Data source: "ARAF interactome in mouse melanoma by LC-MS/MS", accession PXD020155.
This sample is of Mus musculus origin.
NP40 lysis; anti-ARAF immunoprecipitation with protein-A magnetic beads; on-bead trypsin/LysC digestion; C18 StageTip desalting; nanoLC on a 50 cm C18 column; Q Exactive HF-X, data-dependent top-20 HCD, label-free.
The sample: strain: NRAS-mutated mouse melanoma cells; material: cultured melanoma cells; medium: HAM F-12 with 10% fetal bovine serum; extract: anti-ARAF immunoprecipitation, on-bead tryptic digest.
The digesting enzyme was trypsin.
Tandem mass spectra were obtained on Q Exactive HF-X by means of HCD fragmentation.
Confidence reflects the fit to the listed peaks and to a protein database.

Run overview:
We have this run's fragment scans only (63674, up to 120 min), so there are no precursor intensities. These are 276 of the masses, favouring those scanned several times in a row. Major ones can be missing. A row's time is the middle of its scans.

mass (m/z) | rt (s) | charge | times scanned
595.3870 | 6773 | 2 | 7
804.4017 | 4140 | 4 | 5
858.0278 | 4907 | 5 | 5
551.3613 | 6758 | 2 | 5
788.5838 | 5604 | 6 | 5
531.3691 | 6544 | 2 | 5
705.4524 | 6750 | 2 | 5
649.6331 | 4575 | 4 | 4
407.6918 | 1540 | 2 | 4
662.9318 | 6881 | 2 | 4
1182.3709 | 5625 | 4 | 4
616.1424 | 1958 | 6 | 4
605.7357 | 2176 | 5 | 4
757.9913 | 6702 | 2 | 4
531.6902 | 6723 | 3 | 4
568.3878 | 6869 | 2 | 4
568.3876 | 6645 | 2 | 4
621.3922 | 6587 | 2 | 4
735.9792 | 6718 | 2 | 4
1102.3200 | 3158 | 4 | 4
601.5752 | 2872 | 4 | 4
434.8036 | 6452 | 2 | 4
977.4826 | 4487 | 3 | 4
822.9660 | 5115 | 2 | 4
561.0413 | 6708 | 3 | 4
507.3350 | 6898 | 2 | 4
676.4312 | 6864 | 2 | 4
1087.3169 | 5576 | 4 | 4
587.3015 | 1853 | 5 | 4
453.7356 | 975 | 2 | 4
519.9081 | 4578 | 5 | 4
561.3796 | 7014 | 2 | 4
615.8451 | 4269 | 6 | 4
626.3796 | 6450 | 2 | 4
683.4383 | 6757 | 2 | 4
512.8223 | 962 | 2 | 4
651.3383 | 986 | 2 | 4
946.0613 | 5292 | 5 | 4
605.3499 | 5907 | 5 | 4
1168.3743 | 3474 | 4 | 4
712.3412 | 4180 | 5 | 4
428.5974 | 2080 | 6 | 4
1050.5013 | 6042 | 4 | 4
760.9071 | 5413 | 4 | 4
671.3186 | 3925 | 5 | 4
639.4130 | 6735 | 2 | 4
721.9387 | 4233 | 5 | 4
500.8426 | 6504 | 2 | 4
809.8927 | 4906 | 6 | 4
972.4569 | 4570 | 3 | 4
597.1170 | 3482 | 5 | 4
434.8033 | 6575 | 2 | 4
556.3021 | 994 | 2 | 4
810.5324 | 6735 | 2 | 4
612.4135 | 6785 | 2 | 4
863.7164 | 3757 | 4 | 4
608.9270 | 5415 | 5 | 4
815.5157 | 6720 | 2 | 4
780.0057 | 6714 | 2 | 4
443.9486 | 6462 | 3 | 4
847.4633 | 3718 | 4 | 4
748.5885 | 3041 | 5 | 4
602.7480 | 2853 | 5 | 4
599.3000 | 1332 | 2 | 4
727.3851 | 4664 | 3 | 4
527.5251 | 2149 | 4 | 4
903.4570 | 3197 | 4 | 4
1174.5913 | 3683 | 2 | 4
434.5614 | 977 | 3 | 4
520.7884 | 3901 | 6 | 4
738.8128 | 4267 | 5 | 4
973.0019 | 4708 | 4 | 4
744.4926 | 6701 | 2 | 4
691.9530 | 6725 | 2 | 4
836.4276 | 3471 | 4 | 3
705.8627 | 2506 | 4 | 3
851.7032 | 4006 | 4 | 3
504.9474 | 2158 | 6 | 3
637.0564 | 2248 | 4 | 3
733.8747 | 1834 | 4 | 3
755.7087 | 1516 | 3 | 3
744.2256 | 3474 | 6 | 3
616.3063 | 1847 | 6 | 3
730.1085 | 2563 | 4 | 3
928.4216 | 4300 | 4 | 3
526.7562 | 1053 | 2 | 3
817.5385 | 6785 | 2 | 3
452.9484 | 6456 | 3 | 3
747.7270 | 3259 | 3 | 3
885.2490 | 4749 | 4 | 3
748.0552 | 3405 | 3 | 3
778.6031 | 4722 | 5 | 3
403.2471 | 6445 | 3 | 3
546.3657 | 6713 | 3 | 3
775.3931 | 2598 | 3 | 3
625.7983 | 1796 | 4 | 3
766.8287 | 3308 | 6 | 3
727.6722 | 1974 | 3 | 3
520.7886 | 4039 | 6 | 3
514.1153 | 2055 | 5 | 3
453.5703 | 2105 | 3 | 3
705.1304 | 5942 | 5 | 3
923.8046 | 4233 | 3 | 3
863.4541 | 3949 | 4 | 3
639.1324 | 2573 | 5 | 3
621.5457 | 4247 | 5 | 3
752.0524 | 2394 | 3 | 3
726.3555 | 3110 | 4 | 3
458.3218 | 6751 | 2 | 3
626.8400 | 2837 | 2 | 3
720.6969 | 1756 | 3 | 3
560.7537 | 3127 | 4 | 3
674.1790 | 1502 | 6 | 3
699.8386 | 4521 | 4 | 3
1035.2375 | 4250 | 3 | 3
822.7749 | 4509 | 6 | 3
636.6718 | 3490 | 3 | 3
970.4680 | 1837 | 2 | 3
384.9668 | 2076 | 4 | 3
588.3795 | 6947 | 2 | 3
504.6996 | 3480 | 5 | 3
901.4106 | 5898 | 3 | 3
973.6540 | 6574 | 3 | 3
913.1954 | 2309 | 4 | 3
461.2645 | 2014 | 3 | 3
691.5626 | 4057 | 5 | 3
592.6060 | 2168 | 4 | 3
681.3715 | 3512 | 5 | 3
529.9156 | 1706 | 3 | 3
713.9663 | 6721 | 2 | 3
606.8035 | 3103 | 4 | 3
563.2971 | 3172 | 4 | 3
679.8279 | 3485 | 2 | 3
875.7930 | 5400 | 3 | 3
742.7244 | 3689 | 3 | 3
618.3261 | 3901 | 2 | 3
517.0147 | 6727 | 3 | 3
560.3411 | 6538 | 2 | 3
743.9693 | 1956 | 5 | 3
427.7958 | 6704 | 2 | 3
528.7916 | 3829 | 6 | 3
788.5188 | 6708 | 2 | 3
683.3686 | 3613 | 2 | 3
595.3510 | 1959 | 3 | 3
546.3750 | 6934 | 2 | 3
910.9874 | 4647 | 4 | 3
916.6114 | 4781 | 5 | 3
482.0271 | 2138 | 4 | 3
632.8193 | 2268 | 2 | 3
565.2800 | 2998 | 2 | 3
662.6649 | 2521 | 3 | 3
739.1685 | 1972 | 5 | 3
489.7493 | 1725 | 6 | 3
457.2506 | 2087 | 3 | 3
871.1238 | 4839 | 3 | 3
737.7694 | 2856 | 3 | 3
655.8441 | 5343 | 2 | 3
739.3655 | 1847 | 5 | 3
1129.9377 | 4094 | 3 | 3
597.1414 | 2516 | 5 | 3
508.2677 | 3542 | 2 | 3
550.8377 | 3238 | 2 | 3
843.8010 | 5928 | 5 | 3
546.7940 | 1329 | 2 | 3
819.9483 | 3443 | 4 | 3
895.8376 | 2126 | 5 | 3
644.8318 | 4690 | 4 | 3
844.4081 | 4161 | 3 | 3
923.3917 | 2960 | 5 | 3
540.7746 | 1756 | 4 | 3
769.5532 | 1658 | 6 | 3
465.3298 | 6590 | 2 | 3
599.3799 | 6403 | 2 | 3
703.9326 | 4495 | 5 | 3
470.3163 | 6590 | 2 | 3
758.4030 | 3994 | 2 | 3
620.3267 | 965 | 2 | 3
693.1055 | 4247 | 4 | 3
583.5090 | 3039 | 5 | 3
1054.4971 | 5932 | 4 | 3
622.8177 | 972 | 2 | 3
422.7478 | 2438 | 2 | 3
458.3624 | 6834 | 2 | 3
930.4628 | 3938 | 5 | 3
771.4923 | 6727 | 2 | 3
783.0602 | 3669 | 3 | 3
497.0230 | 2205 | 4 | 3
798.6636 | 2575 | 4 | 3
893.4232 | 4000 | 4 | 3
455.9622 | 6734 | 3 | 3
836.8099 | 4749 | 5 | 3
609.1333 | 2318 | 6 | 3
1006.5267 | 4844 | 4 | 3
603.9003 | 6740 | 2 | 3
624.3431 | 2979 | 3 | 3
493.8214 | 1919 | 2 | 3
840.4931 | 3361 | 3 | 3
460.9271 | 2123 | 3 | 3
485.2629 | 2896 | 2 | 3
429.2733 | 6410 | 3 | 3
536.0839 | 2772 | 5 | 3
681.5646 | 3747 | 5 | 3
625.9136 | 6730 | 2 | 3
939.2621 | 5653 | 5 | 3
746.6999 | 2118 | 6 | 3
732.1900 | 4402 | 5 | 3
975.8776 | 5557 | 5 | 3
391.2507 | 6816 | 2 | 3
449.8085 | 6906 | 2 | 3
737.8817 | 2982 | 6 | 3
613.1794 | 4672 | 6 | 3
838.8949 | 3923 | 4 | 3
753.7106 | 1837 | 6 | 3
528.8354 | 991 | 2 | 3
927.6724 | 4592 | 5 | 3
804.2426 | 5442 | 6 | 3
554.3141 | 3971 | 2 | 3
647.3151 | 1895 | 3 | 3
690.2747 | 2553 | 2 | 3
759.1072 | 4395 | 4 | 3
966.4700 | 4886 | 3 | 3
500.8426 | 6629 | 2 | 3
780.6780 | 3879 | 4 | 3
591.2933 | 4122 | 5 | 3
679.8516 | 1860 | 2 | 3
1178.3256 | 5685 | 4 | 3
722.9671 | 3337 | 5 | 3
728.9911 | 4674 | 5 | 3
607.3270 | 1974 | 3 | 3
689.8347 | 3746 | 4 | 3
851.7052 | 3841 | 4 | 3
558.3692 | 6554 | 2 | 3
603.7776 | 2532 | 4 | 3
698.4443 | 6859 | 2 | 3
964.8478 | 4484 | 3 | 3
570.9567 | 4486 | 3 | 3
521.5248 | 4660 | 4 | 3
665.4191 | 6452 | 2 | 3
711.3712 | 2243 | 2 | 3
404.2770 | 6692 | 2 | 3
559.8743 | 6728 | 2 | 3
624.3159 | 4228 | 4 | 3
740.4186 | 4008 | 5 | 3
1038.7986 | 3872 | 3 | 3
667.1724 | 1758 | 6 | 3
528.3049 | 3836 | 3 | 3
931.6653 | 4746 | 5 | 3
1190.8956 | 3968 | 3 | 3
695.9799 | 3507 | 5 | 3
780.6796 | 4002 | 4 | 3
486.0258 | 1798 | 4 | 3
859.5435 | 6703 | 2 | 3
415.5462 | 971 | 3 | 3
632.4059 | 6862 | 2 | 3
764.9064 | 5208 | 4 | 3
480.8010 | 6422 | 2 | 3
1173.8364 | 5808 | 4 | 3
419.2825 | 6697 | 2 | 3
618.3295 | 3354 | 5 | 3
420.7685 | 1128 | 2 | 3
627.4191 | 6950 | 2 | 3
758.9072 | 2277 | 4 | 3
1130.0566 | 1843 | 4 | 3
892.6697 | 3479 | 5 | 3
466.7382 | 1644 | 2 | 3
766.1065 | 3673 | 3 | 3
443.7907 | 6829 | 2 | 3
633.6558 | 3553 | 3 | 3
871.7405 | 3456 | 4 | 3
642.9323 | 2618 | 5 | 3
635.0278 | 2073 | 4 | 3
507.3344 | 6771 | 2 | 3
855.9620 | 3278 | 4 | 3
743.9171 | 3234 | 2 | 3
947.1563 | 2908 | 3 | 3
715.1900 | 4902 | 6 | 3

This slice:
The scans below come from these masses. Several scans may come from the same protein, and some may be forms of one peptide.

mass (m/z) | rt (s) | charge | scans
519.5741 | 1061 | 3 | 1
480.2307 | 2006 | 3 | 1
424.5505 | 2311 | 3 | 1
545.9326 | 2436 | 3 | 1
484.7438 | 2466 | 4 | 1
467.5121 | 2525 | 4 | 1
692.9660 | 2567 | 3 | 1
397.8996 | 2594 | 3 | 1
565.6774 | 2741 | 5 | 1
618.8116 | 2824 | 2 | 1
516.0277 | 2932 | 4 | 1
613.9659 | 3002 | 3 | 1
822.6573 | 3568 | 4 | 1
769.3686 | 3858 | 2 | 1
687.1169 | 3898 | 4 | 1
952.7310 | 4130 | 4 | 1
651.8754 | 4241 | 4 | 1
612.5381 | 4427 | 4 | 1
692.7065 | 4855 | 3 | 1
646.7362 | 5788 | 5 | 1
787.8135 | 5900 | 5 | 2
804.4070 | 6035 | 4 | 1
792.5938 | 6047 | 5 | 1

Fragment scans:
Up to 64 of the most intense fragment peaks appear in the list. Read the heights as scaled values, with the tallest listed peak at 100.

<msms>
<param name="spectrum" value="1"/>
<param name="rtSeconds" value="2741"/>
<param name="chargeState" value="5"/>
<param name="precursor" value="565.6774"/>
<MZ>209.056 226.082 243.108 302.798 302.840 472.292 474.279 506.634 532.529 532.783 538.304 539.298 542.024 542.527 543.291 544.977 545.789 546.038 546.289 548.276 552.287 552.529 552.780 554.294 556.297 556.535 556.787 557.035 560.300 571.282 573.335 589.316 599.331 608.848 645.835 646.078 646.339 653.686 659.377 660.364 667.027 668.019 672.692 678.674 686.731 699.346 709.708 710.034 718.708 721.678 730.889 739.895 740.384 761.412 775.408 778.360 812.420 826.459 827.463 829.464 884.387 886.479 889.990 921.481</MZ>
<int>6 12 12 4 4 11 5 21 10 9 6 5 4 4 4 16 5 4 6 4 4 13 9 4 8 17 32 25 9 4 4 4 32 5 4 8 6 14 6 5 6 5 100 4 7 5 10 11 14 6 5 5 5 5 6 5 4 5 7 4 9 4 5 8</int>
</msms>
Suggested sequence: no peptide assigned

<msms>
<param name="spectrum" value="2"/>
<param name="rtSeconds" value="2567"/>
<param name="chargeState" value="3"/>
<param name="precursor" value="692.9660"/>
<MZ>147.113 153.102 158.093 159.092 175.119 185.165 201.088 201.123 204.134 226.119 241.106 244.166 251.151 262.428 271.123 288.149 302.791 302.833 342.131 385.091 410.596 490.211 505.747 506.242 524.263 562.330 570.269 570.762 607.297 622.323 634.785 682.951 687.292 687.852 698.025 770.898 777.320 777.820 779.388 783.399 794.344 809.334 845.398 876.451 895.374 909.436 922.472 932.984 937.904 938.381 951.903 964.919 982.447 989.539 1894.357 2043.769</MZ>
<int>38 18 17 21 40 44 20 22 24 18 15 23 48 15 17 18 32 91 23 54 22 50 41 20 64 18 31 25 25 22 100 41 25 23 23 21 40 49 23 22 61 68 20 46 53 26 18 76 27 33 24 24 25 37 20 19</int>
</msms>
Suggested sequence: MRSDGFDEESQRDYWR
Reliability: 0.90
From: NKAP domain containing 1 (Nkapd1, E9PUQ3)
Fragment annotation:
* 158.093 = y1-NH3+
* 159.092 = W immonium
* 175.119 = y1+
* 271.123 = b2-NH3+
* 288.149 = b2+
* 490.211 = b4+
* 505.747 = y7++
* 524.263 = y3+
* 570.269 = y8++
* 634.785 = y9++
* 687.292 = precursor-NH3+++
* 777.320 = b13++
* 777.820 = b13++ M+1
* 794.344 = y12++
* 809.334 = b7+
* 895.374 = y14++
* 938.381 = b8+
* 951.903 = b15++
* 964.919 = y15-NH3++

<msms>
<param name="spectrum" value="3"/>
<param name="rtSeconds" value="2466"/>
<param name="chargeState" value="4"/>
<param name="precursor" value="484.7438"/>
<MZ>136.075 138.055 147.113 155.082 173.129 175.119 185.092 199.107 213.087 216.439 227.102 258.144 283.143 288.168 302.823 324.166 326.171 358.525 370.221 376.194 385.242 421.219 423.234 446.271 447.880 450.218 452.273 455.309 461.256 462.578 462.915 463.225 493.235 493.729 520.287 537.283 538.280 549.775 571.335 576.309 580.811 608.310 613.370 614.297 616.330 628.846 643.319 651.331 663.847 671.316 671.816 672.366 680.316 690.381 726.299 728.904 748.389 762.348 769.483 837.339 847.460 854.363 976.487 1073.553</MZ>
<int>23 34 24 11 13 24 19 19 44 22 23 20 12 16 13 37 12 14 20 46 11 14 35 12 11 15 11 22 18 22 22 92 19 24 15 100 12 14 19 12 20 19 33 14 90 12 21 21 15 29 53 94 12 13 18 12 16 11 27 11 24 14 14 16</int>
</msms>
Suggested sequence: SVHVPMPDPEVQERTSK
Reliability: 0.99
From: NKAP domain containing 1 (Nkapd1, E9PUQ3)
Fragment annotation:
* 147.113 = y1+
* 324.166 = b3+
* 326.171 = b6++
* 358.525 = y9+++
* 423.234 = b4+
* 520.287 = b5+
* 537.283 = y9++
* 538.280 = y14+++
* 643.319 = y11++
* 651.331 = b6+
* 748.389 = b7+
* 847.460 = y7+
* 976.487 = y8+
* 1073.553 = y9+

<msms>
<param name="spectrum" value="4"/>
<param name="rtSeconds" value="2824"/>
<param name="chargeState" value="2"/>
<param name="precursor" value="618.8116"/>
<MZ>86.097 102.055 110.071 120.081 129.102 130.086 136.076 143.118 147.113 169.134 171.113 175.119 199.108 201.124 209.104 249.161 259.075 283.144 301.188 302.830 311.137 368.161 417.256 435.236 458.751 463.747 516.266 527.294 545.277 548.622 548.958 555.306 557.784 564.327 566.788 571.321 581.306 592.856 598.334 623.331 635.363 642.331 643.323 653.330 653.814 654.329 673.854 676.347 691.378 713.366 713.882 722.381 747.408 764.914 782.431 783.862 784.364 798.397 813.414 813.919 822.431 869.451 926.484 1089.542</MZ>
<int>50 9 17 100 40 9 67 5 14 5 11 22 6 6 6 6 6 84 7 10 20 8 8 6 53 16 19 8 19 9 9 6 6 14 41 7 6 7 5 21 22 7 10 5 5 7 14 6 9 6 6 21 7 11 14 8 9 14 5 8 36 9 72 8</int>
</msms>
Suggested sequence: FYGSFAFNRK
Reliability: 0.99
From: Transcription initiation factor TFIID subunit 2 (Taf2, Q8C176)
Fragment annotation:
* 120.081 = F immonium
* 129.102 = y1-H2O+
* 130.086 = y1-NH3+
* 136.076 = Y immonium
* 147.113 = y1+
* 283.144 = a2+
* 311.137 = b2+
* 368.161 = b3+
* 417.256 = y3+
* 435.236 = y7++
* 463.747 = y8++
* 545.277 = y9++
* 564.327 = y4+
* 635.363 = y5+
* 782.431 = y6+
* 926.484 = y8+
* 1089.542 = y9+

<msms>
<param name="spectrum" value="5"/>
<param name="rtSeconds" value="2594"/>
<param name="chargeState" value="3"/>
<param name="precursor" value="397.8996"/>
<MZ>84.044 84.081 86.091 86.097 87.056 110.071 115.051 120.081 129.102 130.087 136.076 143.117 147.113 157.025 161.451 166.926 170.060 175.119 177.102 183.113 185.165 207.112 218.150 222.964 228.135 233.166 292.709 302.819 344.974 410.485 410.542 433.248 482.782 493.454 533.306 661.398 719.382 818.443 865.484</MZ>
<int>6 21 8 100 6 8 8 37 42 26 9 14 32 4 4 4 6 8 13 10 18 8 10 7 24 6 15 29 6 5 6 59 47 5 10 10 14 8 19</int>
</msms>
Suggested sequence: GGLVGFSRSLAK
Reliability: 0.99
From: 3-oxoacyl-[acyl-carrier-protein] reductase (Cbr4, Q91VT4)
Fragment annotation:
* 84.081 = K-NH3 immonium
* 86.097 = L/I immonium
* 87.056 = a2+
* 115.051 = b2+
* 120.081 = F immonium
* 129.102 = y1-H2O+
* 130.087 = y1-NH3+
* 147.113 = y1+
* 218.150 = y2+
* 228.135 = b3+
* 433.248 = y8++
* 482.782 = y9++
* 661.398 = y6+
* 865.484 = y8+

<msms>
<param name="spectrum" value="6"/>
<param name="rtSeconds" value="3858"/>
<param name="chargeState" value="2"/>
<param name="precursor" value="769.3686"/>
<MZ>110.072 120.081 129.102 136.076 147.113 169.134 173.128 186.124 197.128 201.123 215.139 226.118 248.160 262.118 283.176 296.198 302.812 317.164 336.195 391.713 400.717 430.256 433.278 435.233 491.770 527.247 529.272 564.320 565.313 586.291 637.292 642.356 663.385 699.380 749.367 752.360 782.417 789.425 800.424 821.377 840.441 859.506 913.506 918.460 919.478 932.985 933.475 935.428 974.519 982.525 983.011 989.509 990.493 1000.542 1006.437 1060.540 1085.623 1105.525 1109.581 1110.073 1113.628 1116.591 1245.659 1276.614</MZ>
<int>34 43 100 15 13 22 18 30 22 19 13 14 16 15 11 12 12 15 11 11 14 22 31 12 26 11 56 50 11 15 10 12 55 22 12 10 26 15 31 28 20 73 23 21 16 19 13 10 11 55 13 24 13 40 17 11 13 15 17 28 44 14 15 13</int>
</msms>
Suggested sequence: FNTDAAEFIPQER
Reliability: 0.90
From: Transcriptional repressor NF-X1 (Nfx1, B1AY10)
Fragment annotation:
* 120.081 = F immonium
* 262.118 = b2+
* 529.272 = y4+
* 642.356 = y5+
* 789.425 = y6+
* 918.460 = y7+
* 989.509 = y8+
* 1060.540 = y9+
* 1276.614 = y11+
Likely also present: VTDRNITLSLVANPSHLEAADPVVMGKTK (4+), giving y1+ 147.113, b2+ 201.123, y2+ 248.160, y4+ 433.278, y5+ 564.320, b5+ 586.291, y6+ 663.385, b6+ 699.380, b7+ 800.424, y8+ 859.506, b8+ 913.506, b9+ 1000.542, b10+ 1113.628

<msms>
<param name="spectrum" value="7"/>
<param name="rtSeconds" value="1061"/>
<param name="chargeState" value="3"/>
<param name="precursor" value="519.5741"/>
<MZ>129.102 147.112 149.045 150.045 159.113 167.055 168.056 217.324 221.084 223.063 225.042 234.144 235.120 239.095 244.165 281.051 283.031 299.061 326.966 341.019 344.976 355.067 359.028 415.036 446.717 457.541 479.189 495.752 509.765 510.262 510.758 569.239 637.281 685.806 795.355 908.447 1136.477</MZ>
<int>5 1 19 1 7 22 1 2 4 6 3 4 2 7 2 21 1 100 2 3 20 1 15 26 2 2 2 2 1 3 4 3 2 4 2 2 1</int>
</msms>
Suggested sequence: SVPHEDYRSHDSK
Reliability: 0.90
From: Myelin expression factor 2 (Myef2, Q8C854)
Fragment annotation:
* 129.102 = y1-H2O+
* 147.112 = y1+
* 159.113 = a2+
* 234.144 = y2+
* 446.717 = y7++
* 457.541 = y11+++
* 637.281 = y10++
* 685.806 = y11++

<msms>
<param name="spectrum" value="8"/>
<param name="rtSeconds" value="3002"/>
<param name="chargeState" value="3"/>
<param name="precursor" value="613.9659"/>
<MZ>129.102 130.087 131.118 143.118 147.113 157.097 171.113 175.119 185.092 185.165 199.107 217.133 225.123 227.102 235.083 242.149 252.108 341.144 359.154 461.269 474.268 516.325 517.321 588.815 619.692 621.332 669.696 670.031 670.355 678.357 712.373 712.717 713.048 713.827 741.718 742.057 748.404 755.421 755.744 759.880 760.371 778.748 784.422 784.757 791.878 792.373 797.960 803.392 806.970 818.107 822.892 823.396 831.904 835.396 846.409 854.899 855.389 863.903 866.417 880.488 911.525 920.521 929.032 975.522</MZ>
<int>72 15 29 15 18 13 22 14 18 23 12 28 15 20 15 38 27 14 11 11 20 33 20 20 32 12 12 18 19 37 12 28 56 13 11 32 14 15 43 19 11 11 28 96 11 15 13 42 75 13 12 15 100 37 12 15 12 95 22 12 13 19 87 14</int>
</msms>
Suggested sequence: IGSGVERM[Oxidation]GAGMGFGLER
Reliability: 0.98
From: Heterogeneous nuclear ribonucleoprotein M (Hnrnpm, Q9D0E1)
Fragment annotation:
* 143.118 = a2+
* 171.113 = b2+
* 175.119 = y1+
* 474.268 = y4+
* 621.332 = y5+
* 678.357 = y6+
* 713.827 = y13++
* 759.880 = y15-CH4SO++
* 791.878 = y15++
* 792.373 = y7-NH3+
* 803.392 = y16-CH4SO++
* 831.904 = y17-CH4SO++
* 835.396 = y16++
* 846.409 = b8+
* 854.899 = y17-H2O++
* 855.389 = y17-NH3++
* 863.903 = y17++
* 866.417 = y8+

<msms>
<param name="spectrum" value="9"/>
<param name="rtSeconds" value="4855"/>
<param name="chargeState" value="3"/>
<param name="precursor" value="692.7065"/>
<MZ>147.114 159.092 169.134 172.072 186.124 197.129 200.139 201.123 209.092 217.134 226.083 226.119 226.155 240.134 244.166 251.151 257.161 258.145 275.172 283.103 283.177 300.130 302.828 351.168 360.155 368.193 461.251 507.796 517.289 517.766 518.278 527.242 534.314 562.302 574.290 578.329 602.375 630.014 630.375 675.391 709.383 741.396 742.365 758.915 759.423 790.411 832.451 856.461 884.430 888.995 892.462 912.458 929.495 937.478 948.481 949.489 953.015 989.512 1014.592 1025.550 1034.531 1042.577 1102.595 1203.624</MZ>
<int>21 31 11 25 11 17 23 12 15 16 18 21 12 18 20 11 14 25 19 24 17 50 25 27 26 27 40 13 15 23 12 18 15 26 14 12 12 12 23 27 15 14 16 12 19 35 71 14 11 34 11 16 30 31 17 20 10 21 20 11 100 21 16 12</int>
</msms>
Suggested sequence: GNQIFVRNLPFDLTWQK
Reliability: 0.99
From: Myelin expression factor 2 (Myef2, Q8C854)
Fragment annotation:
* 147.114 = y1+
* 159.092 = W immonium
* 172.072 = b2+
* 257.161 = y2-H2O+
* 258.145 = y2-NH3+
* 275.172 = y2+
* 283.103 = b3-NH3+
* 300.130 = b3+
* 360.155 = internal PFD
* 461.251 = y3+
* 517.289 = internal FVRN
* 517.766 = y8++
* 562.302 = y4+
* 574.290 = internal PFDLT
* 675.391 = y5+
* 709.383 = y11++
* 758.915 = y12++
* 759.423 = y12++ M+1
* 790.411 = y6+
* 832.451 = y13++
* 888.995 = y14++
* 892.462 = b15-H2O++
* 912.458 = b8-NH3+
* 929.495 = b8+
* 937.478 = y7+
* 953.015 = y15++
* 1025.550 = b9-NH3+
* 1034.531 = y8+
* 1042.577 = b9+

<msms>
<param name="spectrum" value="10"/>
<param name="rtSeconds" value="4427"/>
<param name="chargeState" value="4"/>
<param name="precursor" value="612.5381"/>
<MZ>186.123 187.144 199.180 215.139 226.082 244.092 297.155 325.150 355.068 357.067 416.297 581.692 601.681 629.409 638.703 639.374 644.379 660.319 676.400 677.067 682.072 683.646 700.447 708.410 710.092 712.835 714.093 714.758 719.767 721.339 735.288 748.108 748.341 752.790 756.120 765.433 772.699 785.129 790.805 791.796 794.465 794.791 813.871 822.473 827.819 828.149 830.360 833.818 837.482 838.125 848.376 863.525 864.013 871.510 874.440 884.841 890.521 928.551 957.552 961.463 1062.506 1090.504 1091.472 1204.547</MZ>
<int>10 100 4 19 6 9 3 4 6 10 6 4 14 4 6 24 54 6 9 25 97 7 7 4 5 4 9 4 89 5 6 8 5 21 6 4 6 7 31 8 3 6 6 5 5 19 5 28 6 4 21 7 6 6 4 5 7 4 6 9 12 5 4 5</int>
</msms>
Suggested sequence: MGPLGLDHMASSIERMGQTMER
Reliability: 0.90
From: Heterogeneous nuclear ribonucleoprotein M (Hnrnpm, Q9D0E1)
Fragment annotation:
* 660.319 = y11-H2O++
* 683.646 = y18+++
* 712.835 = y12++
* 748.341 = y13++
* 772.699 = y21+++
* 813.871 = y14++

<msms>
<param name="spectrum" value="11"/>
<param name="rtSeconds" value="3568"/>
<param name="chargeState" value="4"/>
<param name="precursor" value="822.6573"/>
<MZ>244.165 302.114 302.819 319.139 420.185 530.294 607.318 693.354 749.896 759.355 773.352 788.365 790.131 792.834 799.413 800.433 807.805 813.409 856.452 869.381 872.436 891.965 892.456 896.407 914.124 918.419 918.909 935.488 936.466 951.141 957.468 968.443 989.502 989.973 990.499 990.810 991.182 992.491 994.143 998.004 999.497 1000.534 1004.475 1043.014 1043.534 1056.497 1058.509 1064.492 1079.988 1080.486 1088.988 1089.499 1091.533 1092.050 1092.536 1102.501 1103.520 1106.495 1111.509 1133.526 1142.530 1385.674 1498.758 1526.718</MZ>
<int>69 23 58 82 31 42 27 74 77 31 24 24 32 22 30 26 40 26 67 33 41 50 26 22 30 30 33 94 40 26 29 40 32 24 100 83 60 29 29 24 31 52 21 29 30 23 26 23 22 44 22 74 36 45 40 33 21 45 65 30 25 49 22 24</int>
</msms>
Suggested sequence: NGFTQSLKDDPSQSANVLGEAQKLNDSQAPK
Reliability: 0.75
Fragment annotation:
* 244.165 = y2+
* 302.114 = b3-NH3+
* 319.139 = b3+
* 420.185 = b4+
* 530.294 = y5+
* 693.354 = y13++
* 749.896 = y14++
* 759.355 = y7+
* 799.413 = y15++
* 856.452 = y16++
* 872.436 = y8+
* 891.965 = y17++
* 914.124 = y26+++
* 935.488 = y18++
* 990.499 = y28+++
* 999.497 = y19++
* 1000.534 = y9+
* 1043.014 = y20++
* 1058.509 = y30+++
* 1089.499 = b10-NH3+
* 1091.533 = y21++
* 1106.495 = b10+
* 1385.674 = y13+
* 1498.758 = y14+

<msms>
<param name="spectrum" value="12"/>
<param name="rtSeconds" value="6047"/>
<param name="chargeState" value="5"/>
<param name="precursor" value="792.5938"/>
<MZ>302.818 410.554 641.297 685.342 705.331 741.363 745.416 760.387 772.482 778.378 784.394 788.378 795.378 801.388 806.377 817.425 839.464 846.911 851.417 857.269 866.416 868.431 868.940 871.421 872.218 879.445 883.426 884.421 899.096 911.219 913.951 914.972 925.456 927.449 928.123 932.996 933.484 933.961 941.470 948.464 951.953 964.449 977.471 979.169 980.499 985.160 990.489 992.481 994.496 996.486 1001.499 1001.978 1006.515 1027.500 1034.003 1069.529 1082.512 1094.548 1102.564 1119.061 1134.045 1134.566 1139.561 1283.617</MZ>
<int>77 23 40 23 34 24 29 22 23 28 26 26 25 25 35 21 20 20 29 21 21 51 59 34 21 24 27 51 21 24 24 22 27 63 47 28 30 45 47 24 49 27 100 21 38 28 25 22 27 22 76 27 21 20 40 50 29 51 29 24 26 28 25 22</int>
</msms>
Suggested sequence: SRGM[Oxidation]GTVTFEQAIEAVQAISMFNGQFLFDRPMHVK
Reliability: 0.90
From: Myelin expression factor 2 (Myef2, Q8C854)
Fragment annotation:
* 641.297 = b12++
* 705.331 = b7+
* 778.378 = a8+
* 788.378 = b8-H2O+
* 806.377 = b8+
* 868.431 = y14++
* 868.940 = y14++ M+1
* 925.456 = y15-NH3++
* 933.961 = y15++
* 977.471 = y16++
* 990.489 = precursor++++
* 994.496 = b19-H2O++
* 1034.003 = y17++
* 1069.529 = y18++
* 1082.512 = b10+

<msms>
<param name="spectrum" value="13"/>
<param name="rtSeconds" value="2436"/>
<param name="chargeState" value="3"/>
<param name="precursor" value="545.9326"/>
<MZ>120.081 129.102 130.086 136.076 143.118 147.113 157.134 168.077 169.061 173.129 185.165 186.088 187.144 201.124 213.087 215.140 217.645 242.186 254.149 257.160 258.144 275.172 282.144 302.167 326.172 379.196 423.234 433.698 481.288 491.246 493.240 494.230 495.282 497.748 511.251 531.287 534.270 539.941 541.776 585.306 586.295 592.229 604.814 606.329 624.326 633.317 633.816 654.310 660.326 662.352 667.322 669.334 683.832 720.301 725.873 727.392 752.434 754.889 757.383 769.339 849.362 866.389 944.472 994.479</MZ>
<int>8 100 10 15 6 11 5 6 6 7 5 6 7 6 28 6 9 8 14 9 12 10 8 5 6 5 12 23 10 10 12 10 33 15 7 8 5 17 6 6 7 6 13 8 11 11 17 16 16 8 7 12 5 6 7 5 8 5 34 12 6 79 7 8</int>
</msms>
Suggested sequence: SVHVPM[Oxidation]PDPEVQER
Reliability: 0.90
From: NKAP domain containing 1 (Nkapd1, E9PUQ3)
Fragment annotation:
* 379.196 = y6++
* 423.234 = b4+
* 531.287 = y4+
* 660.326 = y5+
* 667.322 = b6+
* 757.383 = y6+
Likely also present: QGLETLKPDYSEQK (3+), giving y1+ 147.113, b2+ 186.088, y2+ 275.172, y4+ 491.246, y5+ 654.310, y6+ 769.339, y7+ 866.389, y8+ 994.479

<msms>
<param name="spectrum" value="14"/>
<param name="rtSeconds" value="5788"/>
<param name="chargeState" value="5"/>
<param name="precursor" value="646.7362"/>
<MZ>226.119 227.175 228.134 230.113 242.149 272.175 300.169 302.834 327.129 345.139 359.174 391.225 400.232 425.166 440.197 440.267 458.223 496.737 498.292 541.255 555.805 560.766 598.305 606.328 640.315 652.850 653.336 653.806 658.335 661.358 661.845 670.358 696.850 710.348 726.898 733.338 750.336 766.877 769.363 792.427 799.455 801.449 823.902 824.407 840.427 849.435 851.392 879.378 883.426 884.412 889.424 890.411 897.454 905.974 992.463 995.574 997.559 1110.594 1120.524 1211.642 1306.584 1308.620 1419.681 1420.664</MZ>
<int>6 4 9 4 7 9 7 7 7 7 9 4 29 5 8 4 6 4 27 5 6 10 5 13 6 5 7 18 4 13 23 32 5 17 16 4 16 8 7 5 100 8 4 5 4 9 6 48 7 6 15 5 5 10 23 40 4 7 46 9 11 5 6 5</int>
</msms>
Suggested sequence: VDRSYEELQWLLNMIQTDPVPYVRHK
Reliability: 0.99
From: Transcription initiation factor TFIID subunit 2 (Taf2, Q8C176)
Fragment annotation:
* 227.175 = internal LL
* 228.134 = internal LN
* 230.113 = internal QT
* 242.149 = internal LQ
* 272.175 = internal WL-CO
* 300.169 = internal WL
* 327.129 = internal QTD-H2O
* 345.139 = internal QTD
* 359.174 = internal LNM
* 400.232 = y6++
* 440.197 = b7++
* 440.267 = y3+
* 458.223 = internal IQTD
* 496.737 = b8++
* 498.292 = y8++
* 555.805 = y9++
* 560.766 = b9++
* 606.328 = y10++
* 653.806 = b10++
* 661.358 = y11-H2O++
* 661.845 = y11-NH3++
* 670.358 = y11++
* 710.348 = b11++
* 726.898 = y12++
* 750.336 = b6+
* 766.877 = b12++
* 792.427 = y13++
* 799.455 = y6+
* 823.902 = b13++
* 824.407 = b13++ M+1
* 840.427 = y14-H2O++
* 849.435 = y14++
* 879.378 = b7+
* 889.424 = b14++
* 897.454 = y15-NH3++
* 905.974 = y15++
* 992.463 = b8+
* 995.574 = y8+
* 1110.594 = y9+
* 1120.524 = b9+
* 1211.642 = y10+
* 1306.584 = b10+
* 1419.681 = b11+

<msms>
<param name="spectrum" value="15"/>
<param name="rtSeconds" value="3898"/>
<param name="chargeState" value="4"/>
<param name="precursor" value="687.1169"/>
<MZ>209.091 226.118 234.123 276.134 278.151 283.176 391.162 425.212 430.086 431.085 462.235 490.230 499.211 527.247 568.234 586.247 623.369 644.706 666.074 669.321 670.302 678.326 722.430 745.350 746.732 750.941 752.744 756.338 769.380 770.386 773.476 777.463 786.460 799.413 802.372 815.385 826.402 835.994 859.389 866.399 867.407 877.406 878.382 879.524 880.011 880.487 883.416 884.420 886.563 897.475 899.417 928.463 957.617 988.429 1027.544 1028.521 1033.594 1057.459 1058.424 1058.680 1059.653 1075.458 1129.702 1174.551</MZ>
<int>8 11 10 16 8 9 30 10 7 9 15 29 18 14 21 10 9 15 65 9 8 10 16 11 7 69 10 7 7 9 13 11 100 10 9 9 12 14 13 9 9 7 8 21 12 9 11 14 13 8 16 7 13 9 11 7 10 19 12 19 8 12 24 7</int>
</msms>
Suggested sequence: FQDVPSAGGESVAGGGTVATALDKVVGKK
Reliability: 0.99
From: Calpastatin (Cast, P51125)
Fragment annotation:
* 276.134 = b2+
* 391.162 = b3+
* 462.235 = a4+
* 490.230 = b4+
* 499.211 = internal PSAGGE
* 722.430 = y15++
* 745.350 = b7+
* 750.941 = y16++
* 752.744 = y25+++
* 773.476 = y7+
* 777.463 = y17-H2O++
* 786.460 = y17++
* 802.372 = b8+
* 835.994 = y18++
* 859.389 = b9+
* 879.524 = y19++
* 886.563 = y8+
* 957.617 = y9+
* 988.429 = b10+
* 1057.459 = b11-H2O+
* 1058.424 = b11-NH3+
* 1075.458 = b11+
* 1129.702 = y11+
* 1174.551 = b12+

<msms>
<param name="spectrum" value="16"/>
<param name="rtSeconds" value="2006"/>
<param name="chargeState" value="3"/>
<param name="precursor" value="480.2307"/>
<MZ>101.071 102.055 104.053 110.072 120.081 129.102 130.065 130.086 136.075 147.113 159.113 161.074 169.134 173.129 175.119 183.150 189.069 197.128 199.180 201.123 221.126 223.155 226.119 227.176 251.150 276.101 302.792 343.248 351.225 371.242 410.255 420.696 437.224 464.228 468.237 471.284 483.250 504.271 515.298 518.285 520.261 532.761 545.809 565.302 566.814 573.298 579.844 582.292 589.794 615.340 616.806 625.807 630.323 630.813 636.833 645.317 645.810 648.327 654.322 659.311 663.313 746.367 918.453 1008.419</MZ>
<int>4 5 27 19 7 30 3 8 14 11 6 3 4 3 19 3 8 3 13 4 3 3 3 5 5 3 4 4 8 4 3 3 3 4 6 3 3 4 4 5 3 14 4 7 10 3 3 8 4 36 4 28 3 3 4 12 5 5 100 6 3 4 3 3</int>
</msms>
Suggested sequence: MGSVERMGSSIER
Reliability: 0.99
From: Heterogeneous nuclear ribonucleoprotein M (Hnrnpm, Q9D0E1)
Fragment annotation:
* 102.055 = E immonium
* 104.053 = M immonium
* 161.074 = a2+
* 173.129 = internal SI-CO
* 175.119 = y1+
* 189.069 = b2+
* 201.123 = internal SI
* 276.101 = b3+
* 468.237 = y8++
* 504.271 = y4+
* 532.761 = y9++
* 573.298 = y5-H2O+
* 582.292 = y10++
* 616.806 = y11-H2O++
* 625.807 = y11++
* 630.323 = y6-H2O+
* 645.317 = y12-H2O++
* 645.810 = y12-NH3++
* 648.327 = y6+
* 654.322 = y12++
* 918.453 = y8-NH3+

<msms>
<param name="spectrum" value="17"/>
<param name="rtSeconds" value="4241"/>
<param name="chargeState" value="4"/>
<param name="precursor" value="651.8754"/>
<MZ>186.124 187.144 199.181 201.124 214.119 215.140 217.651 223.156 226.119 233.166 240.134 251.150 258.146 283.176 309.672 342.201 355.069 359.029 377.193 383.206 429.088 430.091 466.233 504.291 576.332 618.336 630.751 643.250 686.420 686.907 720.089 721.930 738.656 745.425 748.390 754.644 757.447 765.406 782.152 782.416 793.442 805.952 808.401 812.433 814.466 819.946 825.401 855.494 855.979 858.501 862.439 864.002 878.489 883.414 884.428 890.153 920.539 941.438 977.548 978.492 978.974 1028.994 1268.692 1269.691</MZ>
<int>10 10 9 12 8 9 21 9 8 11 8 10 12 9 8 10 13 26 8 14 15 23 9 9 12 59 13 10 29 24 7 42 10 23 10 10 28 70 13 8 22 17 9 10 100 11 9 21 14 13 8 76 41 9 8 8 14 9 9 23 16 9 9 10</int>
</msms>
Suggested sequence: HLGPVNFLVNAAGINRDSLLVRTK
Reliability: 0.90
From: 3-oxoacyl-[acyl-carrier-protein] reductase (Cbr4, Q91VT4)
Fragment annotation:
* 186.124 = internal VN-CO
* 201.124 = internal SL
* 214.119 = internal VN
* 223.156 = a2+
* 251.150 = b2+
* 309.672 = b6++
* 383.206 = b7++
* 504.291 = b5+
* 576.332 = y16+++
* 618.336 = b6+
* 721.930 = y13++
* 757.447 = y14++
* 765.406 = b7+
* 805.952 = y15-NH3++
* 814.466 = y15++
* 855.494 = y16-NH3++
* 864.002 = y16++
* 878.489 = b8+
* 920.539 = y17++
* 977.548 = b9+

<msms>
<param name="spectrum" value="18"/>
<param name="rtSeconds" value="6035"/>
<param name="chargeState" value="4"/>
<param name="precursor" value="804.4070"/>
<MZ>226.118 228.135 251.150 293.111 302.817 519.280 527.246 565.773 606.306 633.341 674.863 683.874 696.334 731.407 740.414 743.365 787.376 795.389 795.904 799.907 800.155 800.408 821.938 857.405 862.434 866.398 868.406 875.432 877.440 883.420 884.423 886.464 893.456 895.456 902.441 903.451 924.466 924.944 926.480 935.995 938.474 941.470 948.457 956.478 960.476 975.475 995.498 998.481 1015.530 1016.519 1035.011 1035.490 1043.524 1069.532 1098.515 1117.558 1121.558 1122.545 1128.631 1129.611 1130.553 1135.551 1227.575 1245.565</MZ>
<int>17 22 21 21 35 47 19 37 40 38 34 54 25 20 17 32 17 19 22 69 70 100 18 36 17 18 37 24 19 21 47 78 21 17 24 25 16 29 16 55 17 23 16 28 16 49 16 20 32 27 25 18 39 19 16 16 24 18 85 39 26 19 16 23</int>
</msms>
Suggested sequence: VTREDITSLLHTIYEVVDSSVNHSPTSSK
Reliability: 0.90
From: Protein naked cuticle homolog 1 (Nkd1, Q99MH6)
Fragment annotation:
* 251.150 = internal LH
* 293.111 = internal YE
* 519.280 = y5+
* 565.773 = y11++
* 606.306 = y6+
* 633.341 = b11++
* 674.863 = b12-H2O++
* 683.874 = b12++
* 696.334 = y19+++
* 731.407 = b13-H2O++
* 740.414 = b13++
* 743.365 = y7+
* 799.907 = precursor-H2O++++
* 800.155 = precursor-NH3++++
* 800.408 = precursor-NH3++++ M+1
* 821.938 = b14++
* 857.405 = y8+
* 868.406 = y16++
* 886.464 = b15++
* 902.441 = b8+
* 903.451 = b8+ M+1
* 924.944 = y17++
* 935.995 = b16++
* 938.474 = y9-H2O+
* 956.478 = y9+
* 975.475 = y18++
* 1015.530 = b9+
* 1035.011 = y19-H2O++
* 1035.490 = y19-NH3++
* 1043.524 = y10+
* 1121.558 = b20-NH3++
* 1128.631 = b10+
* 1130.553 = y11+
* 1227.575 = y12-H2O+
* 1245.565 = y12+

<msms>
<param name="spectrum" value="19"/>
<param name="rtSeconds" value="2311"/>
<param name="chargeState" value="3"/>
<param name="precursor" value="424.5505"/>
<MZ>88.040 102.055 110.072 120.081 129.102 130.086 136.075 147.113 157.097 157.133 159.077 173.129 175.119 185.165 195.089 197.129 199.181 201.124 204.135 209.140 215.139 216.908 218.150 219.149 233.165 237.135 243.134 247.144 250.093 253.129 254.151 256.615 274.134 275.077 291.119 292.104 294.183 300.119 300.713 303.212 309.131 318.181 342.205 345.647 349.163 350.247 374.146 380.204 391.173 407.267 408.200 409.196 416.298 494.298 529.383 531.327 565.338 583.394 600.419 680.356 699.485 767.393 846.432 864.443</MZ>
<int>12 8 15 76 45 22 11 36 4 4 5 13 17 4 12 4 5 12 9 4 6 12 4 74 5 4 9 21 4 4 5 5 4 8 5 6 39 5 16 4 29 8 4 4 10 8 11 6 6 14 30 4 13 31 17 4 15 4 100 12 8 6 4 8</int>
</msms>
Suggested sequence: NGHVPSDASLFK
Reliability: 0.99
From: Transcription initiation factor TFIID subunit 2 (Taf2, Q8C176)
Fragment annotation:
* 88.040 = D immonium
* 110.072 = H immonium
* 120.081 = F immonium
* 129.102 = y1-H2O+
* 130.086 = y1-NH3+
* 147.113 = y1+
* 159.077 = internal AS
* 173.129 = internal SL-CO
* 195.089 = internal GH
* 197.129 = internal VP
* 201.124 = internal SL
* 204.135 = y3++
* 209.140 = internal HV-CO
* 237.135 = internal HV
* 253.129 = b5++
* 291.119 = b3-H2O+
* 292.104 = b3-NH3+
* 294.183 = y2+
* 300.119 = internal PSD
* 309.131 = b3+
* 345.647 = b7-NH3++
* 380.204 = a4+
* 391.173 = b4-NH3+
* 407.267 = y3+
* 408.200 = b4+
* 494.298 = y4+
* 565.338 = y5+
* 680.356 = y6+
* 767.393 = y7+
* 846.432 = y8-H2O+
* 864.443 = y8+
Likely also present: FVALLKR (2+), giving y1+ 175.119, b2+ 247.144, y2+ 303.212, b3+ 318.181, y3+ 416.298, y4+ 529.383, y5+ 600.419, y6+ 699.485

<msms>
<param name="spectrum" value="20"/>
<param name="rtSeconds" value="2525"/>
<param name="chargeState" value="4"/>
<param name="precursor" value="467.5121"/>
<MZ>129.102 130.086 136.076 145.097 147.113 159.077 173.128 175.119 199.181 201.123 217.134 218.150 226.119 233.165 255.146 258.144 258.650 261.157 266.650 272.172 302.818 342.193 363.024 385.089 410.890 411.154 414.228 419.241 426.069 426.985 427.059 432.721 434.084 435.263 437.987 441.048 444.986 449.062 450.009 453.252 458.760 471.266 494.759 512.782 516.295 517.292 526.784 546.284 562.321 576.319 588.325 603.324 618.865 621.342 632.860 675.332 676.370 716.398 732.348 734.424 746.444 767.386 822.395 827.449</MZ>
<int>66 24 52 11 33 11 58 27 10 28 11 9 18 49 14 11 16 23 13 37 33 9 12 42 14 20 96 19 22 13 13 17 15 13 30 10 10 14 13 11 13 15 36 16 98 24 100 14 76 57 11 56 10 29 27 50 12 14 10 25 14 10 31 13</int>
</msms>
Suggested sequence: TAVRRQDPQVLSPFPR
Reliability: 0.99
From: Transcriptional repressor NF-X1 (Nfx1, B1AY10)
Fragment annotation:
* 145.097 = a2+
* 175.119 = y1+
* 255.146 = y2-NH3+
* 258.650 = y4++
* 272.172 = y2+
* 414.228 = b7++
* 419.241 = y3+
* 516.295 = y4+
* 526.784 = b9++
* 576.319 = b10++
* 603.324 = y5+
* 632.860 = b11++
* 676.370 = b12++
* 827.449 = b7+

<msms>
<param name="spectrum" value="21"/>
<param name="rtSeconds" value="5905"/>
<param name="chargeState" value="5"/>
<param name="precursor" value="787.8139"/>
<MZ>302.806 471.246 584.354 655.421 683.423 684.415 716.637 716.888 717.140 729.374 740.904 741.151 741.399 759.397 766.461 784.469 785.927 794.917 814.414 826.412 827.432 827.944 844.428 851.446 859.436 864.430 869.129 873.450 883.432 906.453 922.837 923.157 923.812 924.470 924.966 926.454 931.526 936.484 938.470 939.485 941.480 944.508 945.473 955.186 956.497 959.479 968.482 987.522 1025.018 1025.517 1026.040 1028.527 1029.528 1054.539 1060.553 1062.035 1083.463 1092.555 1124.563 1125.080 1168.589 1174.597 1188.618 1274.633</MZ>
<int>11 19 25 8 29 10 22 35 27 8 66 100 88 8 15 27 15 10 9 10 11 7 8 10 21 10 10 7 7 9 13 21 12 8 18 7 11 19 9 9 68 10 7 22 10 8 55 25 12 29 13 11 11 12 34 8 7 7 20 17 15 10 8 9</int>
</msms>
Suggested sequence: SRGIGIVTFEQSIEAVQAISM[Oxidation]FNGQLLFDRPMHVK
Reliability: 0.80
Alternative assignments: SRGIGIVTFEQSIEAVQAISMFNGQLLFDRPM[Oxidation]HVK, probability 0.10
The fragments leave the site open.
From: Heterogeneous nuclear ribonucleoprotein M (Hnrnpm, Q9D0E1)
Fragment annotation, taking the likeliest candidate:
* 584.354 = b6+
* 655.421 = a7+
* 683.423 = b7+
* 759.397 = b14++
* 766.461 = b8-H2O+
* 784.469 = b8+
* 785.927 = b15-H2O++
* 794.917 = b15++
* 851.446 = y14++
* 924.966 = y15++
* 931.526 = b9+
* 936.484 = y16-CH4SO++
* 959.479 = y16-H2O++
* 968.482 = y16++
* 1025.018 = y17++
* 1025.517 = y17++ M+1
* 1029.528 = y8+
* 1060.553 = y18++
* 1124.563 = y19++
* 1174.597 = y31+++
* 1188.618 = b11+

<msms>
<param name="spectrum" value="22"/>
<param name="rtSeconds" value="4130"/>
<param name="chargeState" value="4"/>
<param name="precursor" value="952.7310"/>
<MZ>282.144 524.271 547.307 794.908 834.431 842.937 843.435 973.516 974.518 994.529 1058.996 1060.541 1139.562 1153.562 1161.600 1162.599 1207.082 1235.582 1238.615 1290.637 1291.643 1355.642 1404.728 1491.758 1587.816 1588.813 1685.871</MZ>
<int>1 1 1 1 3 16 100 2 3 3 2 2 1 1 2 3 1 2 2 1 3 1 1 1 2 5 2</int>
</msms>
Suggested sequence: GDFFPPERPQQLPHGLGGIGM[Oxidation]GLGPGGQPIDANHLSK
Reliability: 0.60
From: Heterogeneous nuclear ribonucleoprotein M (Hnrnpm, Q9D0E1), if the peptide is right
Fragment annotation:
* 994.529 = y9+
* 1153.562 = b10-H2O+
* 1161.600 = y11-H2O+
* 1162.599 = y11-NH3+
* 1491.758 = b13-H2O+
Likely also present: SMPPSLETSPITDTDLAK (2+), giving y5+ 547.307, y9+ 973.516, y12+ 1290.637, y15+ 1587.816

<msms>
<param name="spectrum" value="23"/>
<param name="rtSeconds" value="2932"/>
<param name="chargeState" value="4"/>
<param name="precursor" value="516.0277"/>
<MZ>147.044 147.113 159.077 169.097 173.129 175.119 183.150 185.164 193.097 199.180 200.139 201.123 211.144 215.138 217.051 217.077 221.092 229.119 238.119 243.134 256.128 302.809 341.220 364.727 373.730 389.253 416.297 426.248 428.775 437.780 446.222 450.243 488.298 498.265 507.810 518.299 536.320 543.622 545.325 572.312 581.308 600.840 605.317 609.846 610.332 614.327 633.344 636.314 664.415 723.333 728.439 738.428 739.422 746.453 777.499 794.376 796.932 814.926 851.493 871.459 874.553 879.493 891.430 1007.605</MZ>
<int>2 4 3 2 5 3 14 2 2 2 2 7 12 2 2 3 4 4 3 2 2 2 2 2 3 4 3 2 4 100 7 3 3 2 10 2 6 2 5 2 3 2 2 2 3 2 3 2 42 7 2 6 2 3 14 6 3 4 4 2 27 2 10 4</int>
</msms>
Suggested sequence: YGVLPDRGIAKPASADFQR
Reliability: 0.90
From: Immunoglobulin-binding protein 1 (Igbp1, Q61249)
Fragment annotation:
* 175.119 = y1+
* 193.097 = a2+
* 221.092 = b2+
* 446.222 = y8++
* 450.243 = y3+
* 543.622 = y15+++
* 581.308 = y16+++
* 614.327 = y17+++
* 633.344 = y18+++
* 636.314 = y5+
* 723.333 = y6+
* 794.376 = y7+
* 814.926 = y15++
* 871.459 = y16++
* 891.430 = y8+

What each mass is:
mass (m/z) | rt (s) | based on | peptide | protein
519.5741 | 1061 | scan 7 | SVPHEDYRSHDSK | Myef2
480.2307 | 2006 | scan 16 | MGSVERMGSSIER | Hnrnpm
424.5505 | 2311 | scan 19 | NGHVPSDASLFK | Taf2
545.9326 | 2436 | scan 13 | SVHVPM[Oxidation]PDPEVQER | Nkapd1
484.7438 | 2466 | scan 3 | SVHVPMPDPEVQERTSK | Nkapd1
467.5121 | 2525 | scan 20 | TAVRRQDPQVLSPFPR | Nfx1
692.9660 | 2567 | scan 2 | MRSDGFDEESQRDYWR | Nkapd1
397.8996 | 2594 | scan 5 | GGLVGFSRSLAK | Cbr4
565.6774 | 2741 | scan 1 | not assigned | -
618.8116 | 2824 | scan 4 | FYGSFAFNRK | Taf2
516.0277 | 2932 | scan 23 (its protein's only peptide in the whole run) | YGVLPDRGIAKPASADFQR | Igbp1 (rests on one peptide)
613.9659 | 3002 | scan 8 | IGSGVERM[Oxidation]GAGMGFGLER | Hnrnpm
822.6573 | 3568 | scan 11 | NGFTQSLKDDPSQSANVLGEAQKLNDSQAPK (uncertain) | -
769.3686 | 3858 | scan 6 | FNTDAAEFIPQER | Nfx1
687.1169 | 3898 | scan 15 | FQDVPSAGGESVAGGGTVATALDKVVGKK | Cast
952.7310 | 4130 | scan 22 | GDFFPPERPQQLPHGLGGIGM[Oxidation]GLGPGGQPIDANHLSK (uncertain) | Hnrnpm, if the peptide is right
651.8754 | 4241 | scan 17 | HLGPVNFLVNAAGINRDSLLVRTK | Cbr4
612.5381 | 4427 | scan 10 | MGPLGLDHMASSIERMGQTMER | Hnrnpm
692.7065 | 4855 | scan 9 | GNQIFVRNLPFDLTWQK | Myef2
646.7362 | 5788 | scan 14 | VDRSYEELQWLLNMIQTDPVPYVRHK | Taf2
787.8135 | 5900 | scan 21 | SRGIGIVTFEQSIEAVQAISM[Oxidation]FNGQLLFDRPMHVK (site uncertain) | Hnrnpm
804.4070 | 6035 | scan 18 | VTREDITSLLHTIYEVVDSSVNHSPTSSK | Nkd1
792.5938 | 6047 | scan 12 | SRGM[Oxidation]GTVTFEQAIEAVQAISMFNGQFLFDRPMHVK | Myef2

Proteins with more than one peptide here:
- Scans 2, 3 and 13: 3 peptides of NKAP domain containing 1 (Nkapd1, E9PUQ3). These scans cover residues 59-74 and 257-273 of its 292 residues.
- Scans 4, 14 and 19: 3 peptides of Transcription initiation factor TFIID subunit 2 (Taf2, Q8C176). These scans cover residues 521-530, 854-865 and 890-915 of its 1104 residues.
- Scans 5 and 17: 2 peptides of 3-oxoacyl-[acyl-carrier-protein] reductase (Cbr4, Q91VT4). These scans cover residues 73-96 and 152-163 of its 236 residues.
- Scans 6 and 20: 2 peptides of Transcriptional repressor NF-X1 (Nfx1, B1AY10). These scans cover residues 13-25 and 309-324 of its 1114 residues.
- Scans 7, 9 and 12: 3 peptides of Myelin expression factor 2 (Myef2, Q8C854). These scans cover residues 263-297, 302-314 and 513-529 of its 591 residues.
- Scans 8, 10, 16 and 21: 4 peptides of Heterogeneous nuclear ribonucleoprotein M (Hnrnpm, Q9D0E1). These scans cover residues 242-276 and 443-495 of its 729 residues. Scan 22 may belong here too.